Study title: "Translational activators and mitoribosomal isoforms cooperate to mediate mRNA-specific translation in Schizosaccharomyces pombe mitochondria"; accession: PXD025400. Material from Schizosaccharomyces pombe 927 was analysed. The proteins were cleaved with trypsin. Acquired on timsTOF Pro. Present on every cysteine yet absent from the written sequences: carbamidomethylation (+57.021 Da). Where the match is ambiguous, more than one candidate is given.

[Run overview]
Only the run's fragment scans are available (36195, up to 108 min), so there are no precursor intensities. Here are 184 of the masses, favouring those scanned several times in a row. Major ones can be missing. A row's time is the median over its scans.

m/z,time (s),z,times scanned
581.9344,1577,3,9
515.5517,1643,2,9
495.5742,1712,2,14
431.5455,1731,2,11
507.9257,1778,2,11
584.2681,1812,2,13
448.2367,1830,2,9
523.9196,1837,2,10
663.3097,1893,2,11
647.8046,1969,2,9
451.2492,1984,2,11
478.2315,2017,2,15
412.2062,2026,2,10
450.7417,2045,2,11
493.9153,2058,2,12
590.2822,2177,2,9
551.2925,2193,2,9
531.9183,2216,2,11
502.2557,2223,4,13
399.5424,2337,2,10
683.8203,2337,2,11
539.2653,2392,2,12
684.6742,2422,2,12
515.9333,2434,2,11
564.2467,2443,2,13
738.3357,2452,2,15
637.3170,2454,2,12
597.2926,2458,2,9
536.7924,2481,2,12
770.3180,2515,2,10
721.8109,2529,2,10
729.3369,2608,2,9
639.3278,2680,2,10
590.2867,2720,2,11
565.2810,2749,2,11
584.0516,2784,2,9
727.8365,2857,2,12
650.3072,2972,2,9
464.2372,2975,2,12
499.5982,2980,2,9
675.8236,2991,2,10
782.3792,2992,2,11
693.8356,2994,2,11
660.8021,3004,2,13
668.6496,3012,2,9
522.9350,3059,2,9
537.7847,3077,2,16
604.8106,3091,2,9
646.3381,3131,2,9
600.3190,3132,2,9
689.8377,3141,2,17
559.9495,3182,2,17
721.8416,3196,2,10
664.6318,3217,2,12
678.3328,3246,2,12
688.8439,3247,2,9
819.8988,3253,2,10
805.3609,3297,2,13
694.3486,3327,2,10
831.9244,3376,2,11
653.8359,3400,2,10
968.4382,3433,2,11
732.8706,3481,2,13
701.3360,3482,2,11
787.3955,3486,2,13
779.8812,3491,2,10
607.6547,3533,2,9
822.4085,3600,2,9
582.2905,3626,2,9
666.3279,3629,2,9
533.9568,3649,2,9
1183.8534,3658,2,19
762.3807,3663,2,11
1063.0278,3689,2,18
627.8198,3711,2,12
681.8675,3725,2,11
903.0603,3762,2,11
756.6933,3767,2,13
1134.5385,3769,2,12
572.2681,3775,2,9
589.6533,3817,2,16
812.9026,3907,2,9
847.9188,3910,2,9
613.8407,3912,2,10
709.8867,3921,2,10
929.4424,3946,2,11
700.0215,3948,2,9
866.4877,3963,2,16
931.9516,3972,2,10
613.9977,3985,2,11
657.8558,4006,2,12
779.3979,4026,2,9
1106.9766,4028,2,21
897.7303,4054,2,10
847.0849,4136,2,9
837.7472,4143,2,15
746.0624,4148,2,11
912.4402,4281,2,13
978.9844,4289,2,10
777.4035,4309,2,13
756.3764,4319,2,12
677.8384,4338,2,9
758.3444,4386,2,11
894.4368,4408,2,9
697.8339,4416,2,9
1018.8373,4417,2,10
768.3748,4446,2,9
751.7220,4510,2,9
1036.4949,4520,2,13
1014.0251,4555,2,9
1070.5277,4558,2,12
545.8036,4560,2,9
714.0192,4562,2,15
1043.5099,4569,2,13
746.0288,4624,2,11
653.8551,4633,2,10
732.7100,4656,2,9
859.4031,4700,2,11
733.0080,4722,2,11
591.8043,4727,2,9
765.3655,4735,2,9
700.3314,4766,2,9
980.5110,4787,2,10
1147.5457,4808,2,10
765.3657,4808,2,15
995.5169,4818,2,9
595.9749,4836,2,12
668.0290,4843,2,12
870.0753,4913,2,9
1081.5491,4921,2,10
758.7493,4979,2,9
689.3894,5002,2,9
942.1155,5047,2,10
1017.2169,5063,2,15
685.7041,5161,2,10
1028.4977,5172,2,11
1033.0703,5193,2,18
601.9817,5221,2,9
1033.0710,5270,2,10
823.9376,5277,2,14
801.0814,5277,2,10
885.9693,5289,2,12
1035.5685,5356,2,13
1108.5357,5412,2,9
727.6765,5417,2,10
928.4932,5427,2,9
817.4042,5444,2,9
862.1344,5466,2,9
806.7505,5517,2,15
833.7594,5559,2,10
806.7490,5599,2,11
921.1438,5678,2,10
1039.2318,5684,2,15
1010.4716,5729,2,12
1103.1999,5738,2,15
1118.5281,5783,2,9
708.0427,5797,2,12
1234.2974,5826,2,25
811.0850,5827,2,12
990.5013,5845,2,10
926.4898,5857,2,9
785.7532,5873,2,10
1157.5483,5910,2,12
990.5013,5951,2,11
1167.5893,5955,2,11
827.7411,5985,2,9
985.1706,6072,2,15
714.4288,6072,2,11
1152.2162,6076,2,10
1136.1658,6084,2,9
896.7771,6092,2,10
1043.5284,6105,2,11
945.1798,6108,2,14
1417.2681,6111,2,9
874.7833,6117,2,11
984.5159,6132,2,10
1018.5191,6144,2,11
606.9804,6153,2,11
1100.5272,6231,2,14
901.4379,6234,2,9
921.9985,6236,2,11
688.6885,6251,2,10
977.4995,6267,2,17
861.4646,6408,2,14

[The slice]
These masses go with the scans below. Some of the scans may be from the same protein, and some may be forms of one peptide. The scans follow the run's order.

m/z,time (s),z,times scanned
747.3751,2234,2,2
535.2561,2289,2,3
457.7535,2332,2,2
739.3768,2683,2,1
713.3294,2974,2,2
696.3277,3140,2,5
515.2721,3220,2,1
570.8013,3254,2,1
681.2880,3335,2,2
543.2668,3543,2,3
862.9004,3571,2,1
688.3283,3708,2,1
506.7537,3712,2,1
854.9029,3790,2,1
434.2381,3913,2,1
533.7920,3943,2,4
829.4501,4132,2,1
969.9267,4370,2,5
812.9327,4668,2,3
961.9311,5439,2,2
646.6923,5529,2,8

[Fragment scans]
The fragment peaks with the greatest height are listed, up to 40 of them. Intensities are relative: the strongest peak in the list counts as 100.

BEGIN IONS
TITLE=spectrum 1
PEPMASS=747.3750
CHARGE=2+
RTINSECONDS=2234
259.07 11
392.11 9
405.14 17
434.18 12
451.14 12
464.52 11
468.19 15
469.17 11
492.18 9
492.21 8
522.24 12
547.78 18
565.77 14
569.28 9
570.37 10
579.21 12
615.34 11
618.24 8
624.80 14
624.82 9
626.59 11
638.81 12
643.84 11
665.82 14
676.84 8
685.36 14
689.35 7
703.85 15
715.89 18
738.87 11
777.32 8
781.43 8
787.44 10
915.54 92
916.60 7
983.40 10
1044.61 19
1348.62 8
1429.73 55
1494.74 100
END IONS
Potential peptides:
  SSM(+15.99)EQPTFRPVAK (confident)
Protein: Universal stress protein A family protein C25B2.10 (SPBC25B2.10, O74782)
Explained peaks: internal-M(+15.99)EQ 405.14; b4 451.14; internal-SM(+15.99)EQ 492.18; y5 570.37; b5 579.21; b11++ 638.81; y12++ 703.85; p-NH3++ 738.87; b7 777.32; y8 915.54

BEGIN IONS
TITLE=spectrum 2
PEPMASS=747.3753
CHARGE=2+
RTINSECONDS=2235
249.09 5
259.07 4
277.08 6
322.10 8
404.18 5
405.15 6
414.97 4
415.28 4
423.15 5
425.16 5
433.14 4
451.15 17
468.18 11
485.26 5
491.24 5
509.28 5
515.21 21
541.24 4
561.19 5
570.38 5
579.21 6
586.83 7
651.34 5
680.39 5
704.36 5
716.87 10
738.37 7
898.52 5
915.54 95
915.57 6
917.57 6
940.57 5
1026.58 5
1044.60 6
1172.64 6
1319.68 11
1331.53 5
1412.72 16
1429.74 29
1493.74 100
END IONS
Same precursor as scan 1 and at about the same time. Recurring here: that scan's b4, b5, y5 and y8.
Potential peptides:
  SSM(+15.99)EQPTFRPVAK (fairly confident)
Protein: Universal stress protein A family protein C25B2.10 (SPBC25B2.10, O74782)
Explained peaks: b3 322.10; a4 423.15; b4-H2O 433.14; b4 451.15; b5-CH4SO 515.21; b5-H2O 561.19; y5 570.38; b5 579.21; y10++ 586.83; y11-H2O++ 651.34; p-H2O++ 738.37; y8-NH3 898.52; y8 915.54; y9-NH3 1026.58; y10 1172.64; y11 1319.68; p 1493.74

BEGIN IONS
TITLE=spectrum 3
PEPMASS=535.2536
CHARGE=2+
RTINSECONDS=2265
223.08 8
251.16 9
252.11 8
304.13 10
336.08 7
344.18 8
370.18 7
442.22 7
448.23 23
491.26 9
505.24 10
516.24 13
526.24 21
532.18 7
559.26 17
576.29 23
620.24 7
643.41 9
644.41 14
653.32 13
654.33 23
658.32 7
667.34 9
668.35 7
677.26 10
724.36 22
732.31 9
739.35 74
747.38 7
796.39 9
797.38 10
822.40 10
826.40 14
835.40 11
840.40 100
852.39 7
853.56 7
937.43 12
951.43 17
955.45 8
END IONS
Potential peptides:
  TQTYQSWR (confident)
Protein: Protein sco1 (sco1, O42899)
Explained peaks: y2-NH3 344.18; y5++ 370.18; y3 448.23; p-H2O++ 526.24; y4-NH3 559.26; y4 576.29; y5 739.35; y6-H2O 822.40; y6 840.40; y7-NH3 951.43

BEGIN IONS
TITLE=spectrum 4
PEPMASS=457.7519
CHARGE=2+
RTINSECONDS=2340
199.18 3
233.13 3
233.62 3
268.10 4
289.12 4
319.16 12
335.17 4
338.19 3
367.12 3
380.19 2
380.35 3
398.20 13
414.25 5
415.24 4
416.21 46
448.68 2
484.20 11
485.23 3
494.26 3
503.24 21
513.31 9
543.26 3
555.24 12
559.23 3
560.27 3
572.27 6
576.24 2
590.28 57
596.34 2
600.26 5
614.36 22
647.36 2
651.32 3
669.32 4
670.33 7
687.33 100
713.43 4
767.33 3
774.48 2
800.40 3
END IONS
Potential peptides:
  NSVTVAPAR (fairly confident)
Protein: Universal stress protein A family protein C25B2.10 (SPBC25B2.10, O74782)
Explained peaks: y4 414.25; y5 513.31; y6-H2O 596.34; y6 614.36; y7 713.43

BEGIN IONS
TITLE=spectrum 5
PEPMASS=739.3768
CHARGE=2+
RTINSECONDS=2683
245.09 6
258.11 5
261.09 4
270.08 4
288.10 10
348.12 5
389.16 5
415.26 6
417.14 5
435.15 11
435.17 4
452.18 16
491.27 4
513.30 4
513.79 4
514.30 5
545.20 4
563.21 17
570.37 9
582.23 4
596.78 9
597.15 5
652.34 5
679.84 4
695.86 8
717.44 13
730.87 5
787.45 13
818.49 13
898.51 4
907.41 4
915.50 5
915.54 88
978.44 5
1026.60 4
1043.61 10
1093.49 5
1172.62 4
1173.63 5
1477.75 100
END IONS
Compared with scan 1, the neutral mass is about 16.00 Da lighter. The peaks in common include that scan's y5 and y8. Shifted by that mass, divided by the ion's charge: scan 1's b4 to 435.15, b5 to 563.21, y12++ to 695.86.
Potential peptides:
  SSMEQPTFRPVAK (confident)
Protein: Universal stress protein A family protein C25B2.10 (SPBC25B2.10, O74782)
Explained peaks: internal-EQ 258.11; internal-ME 261.09; b3-H2O 288.10; b4-H2O 417.14; b4 435.15; y9-H2O++ 513.30; y9-NH3++ 513.79; b5-H2O 545.20; b5 563.21; y5 570.37; y11++ 652.34; y12++ 695.86; y6 717.44; p-NH3++ 730.87; y7 818.49; y8-NH3 898.51; y8 915.54; y9 1043.61; p 1477.75

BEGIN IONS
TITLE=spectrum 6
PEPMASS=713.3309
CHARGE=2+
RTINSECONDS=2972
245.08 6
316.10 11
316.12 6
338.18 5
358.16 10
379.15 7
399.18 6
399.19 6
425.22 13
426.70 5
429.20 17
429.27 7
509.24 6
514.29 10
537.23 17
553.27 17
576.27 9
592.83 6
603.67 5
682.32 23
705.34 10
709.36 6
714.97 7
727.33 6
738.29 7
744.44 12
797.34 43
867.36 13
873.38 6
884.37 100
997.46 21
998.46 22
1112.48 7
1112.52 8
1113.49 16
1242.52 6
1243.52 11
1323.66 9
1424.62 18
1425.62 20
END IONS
Potential peptides:
  LAEDLSDEQSYR (confident)
Protein: Universal stress protein A family protein C25B2.10 (SPBC25B2.10, O74782)
Explained peaks: internal-AED 316.12; y2 338.18; internal-EDL 358.16; y6++ 399.18; y3 425.22; b4 429.20; y4 553.27; y5 682.32; y6 797.34; y7-NH3 867.36; b8 873.38; y7 884.37; y8 997.46; y9 1112.48

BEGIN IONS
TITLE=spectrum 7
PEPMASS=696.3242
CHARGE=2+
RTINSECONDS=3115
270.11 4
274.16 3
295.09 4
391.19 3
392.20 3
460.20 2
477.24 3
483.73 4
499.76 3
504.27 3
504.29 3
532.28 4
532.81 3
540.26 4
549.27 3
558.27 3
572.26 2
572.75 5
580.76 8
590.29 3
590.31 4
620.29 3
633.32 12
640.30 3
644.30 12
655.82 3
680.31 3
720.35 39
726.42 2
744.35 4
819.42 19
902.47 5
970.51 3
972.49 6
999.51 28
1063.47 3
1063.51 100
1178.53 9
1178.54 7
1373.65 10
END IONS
Potential peptides:
  NVDPM(+15.99)VSELSER (confident)
Protein: Uncharacterized protein C63.14 (SPCC63.14, Q9Y7U0)
Explained peaks: y3 391.19; y8++ 483.73; y10-H2O++ 580.76; y5 633.32; y6 720.35; y7 819.42; y9-CH4SO 999.51; y9 1063.51; y10 1178.53

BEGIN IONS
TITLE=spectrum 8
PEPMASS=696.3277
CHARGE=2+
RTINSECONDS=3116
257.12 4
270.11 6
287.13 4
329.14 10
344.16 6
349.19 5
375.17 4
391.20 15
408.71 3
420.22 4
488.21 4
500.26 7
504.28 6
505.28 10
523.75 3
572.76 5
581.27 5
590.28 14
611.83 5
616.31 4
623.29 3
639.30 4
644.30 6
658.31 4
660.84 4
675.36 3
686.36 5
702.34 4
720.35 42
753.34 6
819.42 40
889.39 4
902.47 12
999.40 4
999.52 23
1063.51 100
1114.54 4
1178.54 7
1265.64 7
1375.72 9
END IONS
Same precursor as scan 7 and at about the same time. Shared peaks include scan 7's y3, y6, y7, y9 and y10.
Potential peptides:
  NVDPM(+15.99)VSELSER (confident)
Protein: Uncharacterized protein C63.14 (SPCC63.14, Q9Y7U0)
Explained peaks: y2-NH3 287.13; b3 329.14; internal-PM(+15.99)V 344.16; y3 391.20; y4 504.28; y9-NH3++ 523.75; y10-NH3++ 581.27; y11++ 639.30; y6-H2O 702.34; y6 720.35; y7 819.42; y9-CH4SO 999.52; y9 1063.51; y10-CH4SO 1114.54; y10 1178.54

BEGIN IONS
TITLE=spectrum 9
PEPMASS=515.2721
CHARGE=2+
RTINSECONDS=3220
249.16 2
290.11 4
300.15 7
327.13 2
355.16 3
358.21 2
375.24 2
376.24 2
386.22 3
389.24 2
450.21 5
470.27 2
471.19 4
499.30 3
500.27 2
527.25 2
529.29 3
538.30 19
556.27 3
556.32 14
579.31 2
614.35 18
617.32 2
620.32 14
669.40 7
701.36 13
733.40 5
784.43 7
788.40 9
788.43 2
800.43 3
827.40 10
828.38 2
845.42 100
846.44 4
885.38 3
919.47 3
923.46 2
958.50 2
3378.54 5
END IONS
Potential peptides:
  AIGSYYLSR (confident)
Protein: Protein sco1 (sco1, O42899)
Explained peaks: internal-YY 327.13; y3-NH3 358.21; y3 375.24; internal-GSYY 471.19; internal-SYYL 527.25; y4 538.30; y5 701.36; y6 788.40; y7-H2O 827.40; y7-NH3 828.38; y7 845.42; y8 958.50

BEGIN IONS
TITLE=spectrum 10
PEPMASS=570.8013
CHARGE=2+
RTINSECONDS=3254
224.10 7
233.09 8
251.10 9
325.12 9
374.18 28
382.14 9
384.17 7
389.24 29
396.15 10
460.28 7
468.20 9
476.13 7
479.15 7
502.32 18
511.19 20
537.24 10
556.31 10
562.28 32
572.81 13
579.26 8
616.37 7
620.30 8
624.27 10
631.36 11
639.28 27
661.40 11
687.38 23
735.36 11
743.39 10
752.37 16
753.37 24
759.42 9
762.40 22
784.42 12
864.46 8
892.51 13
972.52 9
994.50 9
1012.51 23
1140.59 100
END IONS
Potential peptides:
  KSYMEILEK (confident)
Protein: Universal stress protein A family protein C25B2.10 (SPBC25B2.10, O74782)
Explained peaks: internal-MEI 374.18; internal-SYM 382.14; y3 389.24; y4 502.32; internal-SYME 511.19; internal-YMEI 537.24; p-NH3++ 562.28; y5 631.36; b5 639.28; b6 752.37; y6 762.40; b8 994.50; y8 1012.51

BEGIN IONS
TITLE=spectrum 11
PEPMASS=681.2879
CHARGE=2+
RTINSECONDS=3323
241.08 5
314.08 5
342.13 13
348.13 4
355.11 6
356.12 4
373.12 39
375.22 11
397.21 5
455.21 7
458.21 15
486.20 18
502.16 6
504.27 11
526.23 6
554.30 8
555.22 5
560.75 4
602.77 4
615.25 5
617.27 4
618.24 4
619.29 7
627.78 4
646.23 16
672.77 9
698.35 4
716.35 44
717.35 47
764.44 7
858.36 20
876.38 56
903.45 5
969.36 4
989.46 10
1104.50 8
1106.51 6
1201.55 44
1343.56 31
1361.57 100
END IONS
Potential peptides:
  CPDICPDELDK (confident)
Protein: Protein sco1 (sco1, O42899)
Explained peaks: internal-PDE 342.13; b3-H2O 355.11; b3 373.12; y3 375.22; internal-PDEL 455.21; a4 458.21; b4 486.20; internal-CPDE 502.16; y4 504.27; a5 618.24; y5 619.29; b5 646.23; p-NH3++ 672.77; y6-H2O 698.35; y6 716.35; y7-H2O 858.36; y7 876.38; b8-H2O 969.36; y8 989.46; y9 1104.50; y10 1201.55; p 1361.57

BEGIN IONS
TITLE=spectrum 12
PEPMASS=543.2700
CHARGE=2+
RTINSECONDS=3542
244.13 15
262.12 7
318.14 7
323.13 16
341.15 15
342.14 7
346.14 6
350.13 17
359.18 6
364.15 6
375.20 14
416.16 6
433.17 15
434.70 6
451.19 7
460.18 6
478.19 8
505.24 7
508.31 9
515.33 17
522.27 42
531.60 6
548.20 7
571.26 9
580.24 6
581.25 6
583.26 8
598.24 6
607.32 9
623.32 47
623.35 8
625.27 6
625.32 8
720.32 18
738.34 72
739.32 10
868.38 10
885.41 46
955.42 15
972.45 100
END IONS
Potential peptides:
  ISFDTFNNK (confident)
Protein: Universal stress protein A family protein C25B2.10 (SPBC25B2.10, O74782)
Explained peaks: y2-NH3 244.13; internal-FN 262.12; internal-SFD 350.13; y3 375.20; internal-DTFN 478.19; y4-NH3 505.24; y4 522.27; y5 623.32; y6-H2O 720.32; y6 738.34; y7-NH3 868.38; y7 885.41; y8-NH3 955.42; y8 972.45

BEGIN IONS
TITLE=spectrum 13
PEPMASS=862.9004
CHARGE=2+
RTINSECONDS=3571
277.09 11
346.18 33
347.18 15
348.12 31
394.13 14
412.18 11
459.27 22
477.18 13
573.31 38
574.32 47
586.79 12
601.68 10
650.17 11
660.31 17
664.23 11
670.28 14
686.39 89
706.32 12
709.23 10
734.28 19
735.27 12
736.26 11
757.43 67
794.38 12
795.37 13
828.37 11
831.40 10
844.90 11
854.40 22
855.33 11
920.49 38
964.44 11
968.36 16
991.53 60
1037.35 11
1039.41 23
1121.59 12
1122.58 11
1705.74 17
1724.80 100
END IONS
Potential peptides:
  M(+15.99)EAQEEAYAINIGGGR (confident)
Protein: Uncharacterized protein C63.14 (SPCC63.14, Q9Y7U0)
Explained peaks: b2 277.09; y4 346.18; b3 348.12; y5 459.27; y6 573.31; y7 686.39; y8 757.43; p-NH3++ 854.40; y9 920.49; b8 968.36; y10 991.53; b9 1039.41

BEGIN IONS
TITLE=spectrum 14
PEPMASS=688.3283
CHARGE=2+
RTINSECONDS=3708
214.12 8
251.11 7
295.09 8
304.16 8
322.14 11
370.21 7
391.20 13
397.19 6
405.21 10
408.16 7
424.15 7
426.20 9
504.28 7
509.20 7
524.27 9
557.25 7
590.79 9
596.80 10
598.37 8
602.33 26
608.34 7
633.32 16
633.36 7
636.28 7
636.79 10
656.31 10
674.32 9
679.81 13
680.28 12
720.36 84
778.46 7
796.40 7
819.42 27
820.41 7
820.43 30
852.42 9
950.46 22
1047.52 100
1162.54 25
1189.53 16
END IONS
Against scan 7, the neutral mass is about 15.99 Da lighter. Recurring here: that scan's y3, y5, y6 and y7. Shifted by that mass: that scan's y9 to 1047.52, y10 to 1162.54.
Potential peptides:
  NVDPMVSELSER (confident)
Protein: Uncharacterized protein C63.14 (SPCC63.14, Q9Y7U0)
Explained peaks: b2 214.12; y2 304.16; y3 391.20; b4 426.20; y4 504.28; y9++ 524.27; b5 557.25; y5 633.32; b6 656.31; p-NH3++ 679.81; y6 720.36; y7 819.42; y8 950.46; y9 1047.52; y10 1162.54

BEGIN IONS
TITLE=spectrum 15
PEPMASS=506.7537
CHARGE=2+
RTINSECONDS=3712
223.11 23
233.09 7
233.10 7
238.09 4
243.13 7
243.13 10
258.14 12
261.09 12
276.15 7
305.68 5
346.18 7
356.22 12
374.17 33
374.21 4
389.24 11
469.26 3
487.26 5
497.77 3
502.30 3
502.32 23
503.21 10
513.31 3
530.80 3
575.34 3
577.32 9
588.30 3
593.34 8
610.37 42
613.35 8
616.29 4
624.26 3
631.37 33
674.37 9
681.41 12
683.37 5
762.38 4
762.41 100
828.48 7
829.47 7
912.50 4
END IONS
Relative to scan 10, the neutral mass is about 128.10 Da lighter. The peaks in common include that scan's y3, y4, y5 and y6. Shifted by that mass: scan 10's b6 to 624.26 (b5 here).
Potential peptides:
  SYMEILEK (confident)
Protein: Universal stress protein A family protein C25B2.10 (SPBC25B2.10, O74782)
Explained peaks: a2 223.11; b2-H2O 233.09; internal-ME-CO 233.10; internal-EI 243.13; y2-H2O 258.14; internal-ME 261.09; y2 276.15; internal-MEI 374.17; y3 389.24; internal-MEIL 487.26; y4 502.32; y5-H2O 613.35; b5 624.26; y5 631.37; y6 762.41

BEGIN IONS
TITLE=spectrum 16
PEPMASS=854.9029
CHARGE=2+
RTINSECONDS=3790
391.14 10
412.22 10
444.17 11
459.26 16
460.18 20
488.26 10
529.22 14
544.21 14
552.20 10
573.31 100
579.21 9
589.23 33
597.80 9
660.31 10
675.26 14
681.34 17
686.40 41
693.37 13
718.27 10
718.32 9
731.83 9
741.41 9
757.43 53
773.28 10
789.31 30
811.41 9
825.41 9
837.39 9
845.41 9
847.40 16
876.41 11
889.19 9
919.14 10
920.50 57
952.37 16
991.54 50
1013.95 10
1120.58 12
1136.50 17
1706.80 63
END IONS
Relative to scan 13, this peptide measures about 15.99 Da lighter. Shared peaks include scan 13's y5, y6, y7, y8, y9 and y10. Shifted by that mass: that scan's b8 to 952.37.
Potential peptides:
  MEAQEEAYAINIGGGR (confident)
Protein: Uncharacterized protein C63.14 (SPCC63.14, Q9Y7U0)
Explained peaks: y5 459.26; b4 460.18; y6 573.31; b5 589.23; y7 686.40; b6 718.27; y8 757.43; b7 789.31; y9 920.50; b8 952.37; y10 991.54; y11 1120.58; b10 1136.50

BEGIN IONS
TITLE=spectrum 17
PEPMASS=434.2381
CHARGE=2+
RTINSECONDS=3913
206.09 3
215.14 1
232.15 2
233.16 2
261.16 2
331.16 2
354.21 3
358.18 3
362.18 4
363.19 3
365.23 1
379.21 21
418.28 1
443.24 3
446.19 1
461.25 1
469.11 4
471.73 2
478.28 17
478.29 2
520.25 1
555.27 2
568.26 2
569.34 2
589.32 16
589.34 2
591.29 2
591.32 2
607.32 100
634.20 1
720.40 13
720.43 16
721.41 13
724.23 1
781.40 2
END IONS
Potential peptides:
  FIEVFGR (confident)
Protein: Protein sco1 (sco1, O42899)
Explained peaks: b2 261.16; y3-NH3 362.18; y3 379.21; y4-NH3 461.25; y4 478.28; y5 607.32; y6 720.40

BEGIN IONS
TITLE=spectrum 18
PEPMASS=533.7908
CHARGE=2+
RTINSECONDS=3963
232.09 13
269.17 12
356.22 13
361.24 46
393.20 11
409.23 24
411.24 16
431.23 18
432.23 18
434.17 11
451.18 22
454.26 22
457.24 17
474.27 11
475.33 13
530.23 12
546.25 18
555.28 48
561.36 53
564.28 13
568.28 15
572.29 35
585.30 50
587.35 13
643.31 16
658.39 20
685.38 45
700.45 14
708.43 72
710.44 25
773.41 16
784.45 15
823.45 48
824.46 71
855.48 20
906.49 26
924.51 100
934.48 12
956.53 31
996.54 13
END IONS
Potential peptides:
  AATDFSLTLK (confident)
Protein: Universal stress protein A family protein C25B2.10 (SPBC25B2.10, O74782)
Explained peaks: y3 361.24; internal-TDFS 451.18; y5 561.36; y6 708.43; y7 823.45; y8-H2O 906.49; y8 924.51

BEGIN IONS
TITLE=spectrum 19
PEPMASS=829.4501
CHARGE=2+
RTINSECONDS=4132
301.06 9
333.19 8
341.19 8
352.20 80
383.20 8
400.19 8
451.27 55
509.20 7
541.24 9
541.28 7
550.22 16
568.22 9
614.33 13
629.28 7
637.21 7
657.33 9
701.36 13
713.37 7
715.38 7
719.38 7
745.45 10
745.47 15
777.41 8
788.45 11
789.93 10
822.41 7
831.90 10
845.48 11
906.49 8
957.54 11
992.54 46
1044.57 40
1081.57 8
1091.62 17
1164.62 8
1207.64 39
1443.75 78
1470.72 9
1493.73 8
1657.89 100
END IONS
Potential peptides:
  TIHVYSPDSLIVGTR (confident)
Protein: Universal stress protein A family protein C25B2.10 (SPBC25B2.10, O74782)
Explained peaks: y3 333.19; b3 352.20; b4 451.27; b5 614.33; b6 701.36; y13-H2O++ 713.37; y7 745.45; y9 957.54; y10 1044.57; y11 1207.64; y13 1443.75; p 1657.89

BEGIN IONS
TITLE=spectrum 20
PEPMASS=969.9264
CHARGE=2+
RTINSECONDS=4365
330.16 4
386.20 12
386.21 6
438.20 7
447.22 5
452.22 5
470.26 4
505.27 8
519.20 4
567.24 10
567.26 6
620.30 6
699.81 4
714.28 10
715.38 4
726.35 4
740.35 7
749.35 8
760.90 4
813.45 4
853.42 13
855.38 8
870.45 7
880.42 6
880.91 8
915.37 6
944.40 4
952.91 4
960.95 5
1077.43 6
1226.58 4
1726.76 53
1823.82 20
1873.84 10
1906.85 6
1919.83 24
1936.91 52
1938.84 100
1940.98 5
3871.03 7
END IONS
Potential peptides:
  DPPQEM(+15.99)AEYLEDFNPK (confident)
Protein: Protein sco1 (sco1, O42899)
Explained peaks: b4 438.20; y4 505.27; b5 567.24; y5 620.30; b6 714.28; y6 749.35; y14-NH3++ 855.38; b9 1077.43; y14 1726.76; y15 1823.82; p 1938.84

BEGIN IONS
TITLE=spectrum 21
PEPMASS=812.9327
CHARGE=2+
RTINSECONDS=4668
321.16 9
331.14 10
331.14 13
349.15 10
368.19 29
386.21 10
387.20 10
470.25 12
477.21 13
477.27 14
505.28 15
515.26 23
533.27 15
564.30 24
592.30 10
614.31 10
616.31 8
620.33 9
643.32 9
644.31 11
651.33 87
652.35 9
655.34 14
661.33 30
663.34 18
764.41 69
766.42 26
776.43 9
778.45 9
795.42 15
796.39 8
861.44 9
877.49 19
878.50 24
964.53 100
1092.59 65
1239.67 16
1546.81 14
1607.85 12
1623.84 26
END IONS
Potential peptides:
  ALNSFQSLLSSGSVSK (confident)
Protein: Universal stress protein A family protein C25B2.10 (SPBC25B2.10, O74782)
Explained peaks: internal-NSF 349.15; b4-H2O 368.19; b4 386.21; internal-NSFQ 477.21; y5 477.27; a5 505.28; b5-H2O 515.26; b5 533.27; y6 564.30; y12++ 620.33; b6-H2O 643.32; y7 651.33; y13-NH3++ 655.34; b6 661.33; y8 764.41; b8 861.44; y9 877.49; y10 964.53; y11 1092.59; y12 1239.67

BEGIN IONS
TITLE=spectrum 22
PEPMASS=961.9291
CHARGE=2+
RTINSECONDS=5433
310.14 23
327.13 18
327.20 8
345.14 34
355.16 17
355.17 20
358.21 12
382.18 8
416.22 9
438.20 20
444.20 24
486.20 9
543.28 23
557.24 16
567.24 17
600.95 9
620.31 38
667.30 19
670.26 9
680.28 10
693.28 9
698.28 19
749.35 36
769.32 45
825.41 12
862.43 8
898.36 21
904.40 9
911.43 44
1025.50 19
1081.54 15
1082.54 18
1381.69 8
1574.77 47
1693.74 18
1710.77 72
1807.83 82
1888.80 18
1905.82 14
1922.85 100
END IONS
Compared with scan 20, the neutral mass is about 15.99 Da lighter. Recurring here: scan 20's b4, b5, y5 and y6. Moved by the same mass: that scan's b6 to 698.28, y14 to 1710.77, y15 to 1807.83.
Potential peptides:
  DPPQEMAEYLEDFNPK (confident)
Protein: Protein sco1 (sco1, O42899)
Explained peaks: b3 310.14; internal-PQE 355.16; y3 358.21; b4 438.20; internal-PQEMA 557.24; b5 567.24; y5 620.31; b6-H2O 680.28; b6 698.28; y6 749.35; b7 769.32; y7 862.43; b8 898.36; y15++ 904.40; y8 1025.50; y14-NH3 1693.74; y14 1710.77; y15 1807.83; p 1922.85
Probable co-eluting peptide: DASAVVNSVGILMENNYK/2 at m/z 962.48, with b4 345.14; b6 543.28; y7 911.43; y9 1081.54; y12 1381.69

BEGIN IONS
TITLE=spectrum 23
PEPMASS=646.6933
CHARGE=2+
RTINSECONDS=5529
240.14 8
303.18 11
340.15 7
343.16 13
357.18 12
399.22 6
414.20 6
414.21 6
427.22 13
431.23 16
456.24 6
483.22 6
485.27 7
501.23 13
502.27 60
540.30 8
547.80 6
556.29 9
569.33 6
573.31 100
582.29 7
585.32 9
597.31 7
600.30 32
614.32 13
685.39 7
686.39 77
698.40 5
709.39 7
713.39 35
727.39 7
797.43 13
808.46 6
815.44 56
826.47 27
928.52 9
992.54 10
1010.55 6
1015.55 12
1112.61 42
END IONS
Potential peptides: unknown

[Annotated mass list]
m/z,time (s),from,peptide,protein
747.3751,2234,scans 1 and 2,SSM(+15.99)EQPTFRPVAK,SPBC25B2.10
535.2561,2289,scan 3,TQTYQSWR,sco1
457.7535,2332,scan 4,NSVTVAPAR,SPBC25B2.10
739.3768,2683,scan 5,SSMEQPTFRPVAK,SPBC25B2.10
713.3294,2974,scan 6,LAEDLSDEQSYR,SPBC25B2.10
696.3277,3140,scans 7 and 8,NVDPM(+15.99)VSELSER,SPCC63.14
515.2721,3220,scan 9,AIGSYYLSR,sco1
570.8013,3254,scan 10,KSYMEILEK,SPBC25B2.10
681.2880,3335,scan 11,CPDICPDELDK,sco1
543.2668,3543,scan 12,ISFDTFNNK,SPBC25B2.10
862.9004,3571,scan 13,M(+15.99)EAQEEAYAINIGGGR,SPCC63.14
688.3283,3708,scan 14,NVDPMVSELSER,SPCC63.14
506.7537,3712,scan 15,SYMEILEK,SPBC25B2.10
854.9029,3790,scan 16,MEAQEEAYAINIGGGR,SPCC63.14
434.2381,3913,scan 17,FIEVFGR,sco1
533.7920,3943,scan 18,AATDFSLTLK,SPBC25B2.10
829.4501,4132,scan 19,TIHVYSPDSLIVGTR,SPBC25B2.10
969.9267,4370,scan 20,DPPQEM(+15.99)AEYLEDFNPK,sco1
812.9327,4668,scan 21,ALNSFQSLLSSGSVSK,SPBC25B2.10
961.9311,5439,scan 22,DPPQEMAEYLEDFNPK,sco1
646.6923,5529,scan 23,unlabelled,-

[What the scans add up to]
- Scans 1, 2, 4, 5, 6, 10, 12, 15, 18, 19 and 21: 9 peptides of Universal stress protein A family protein C25B2.10 (SPBC25B2.10, O74782). These scans cover residues 55-76, 109-127, 182-193, 231-245, 248-263 and 296-304 of its 307 residues.
- Scans 3, 9, 11, 17, 20 and 22: 5 peptides of Protein sco1 (sco1, O42899). These scans cover residues 44-51, 130-140, 168-183, 235-241 and 251-259 of its 263 residues.
- Scans 7, 8, 13, 14 and 16: 2 peptides of Uncharacterized protein C63.14 (SPCC63.14, Q9Y7U0). These scans cover residues 668-683 and 697-708 of its 1184 residues.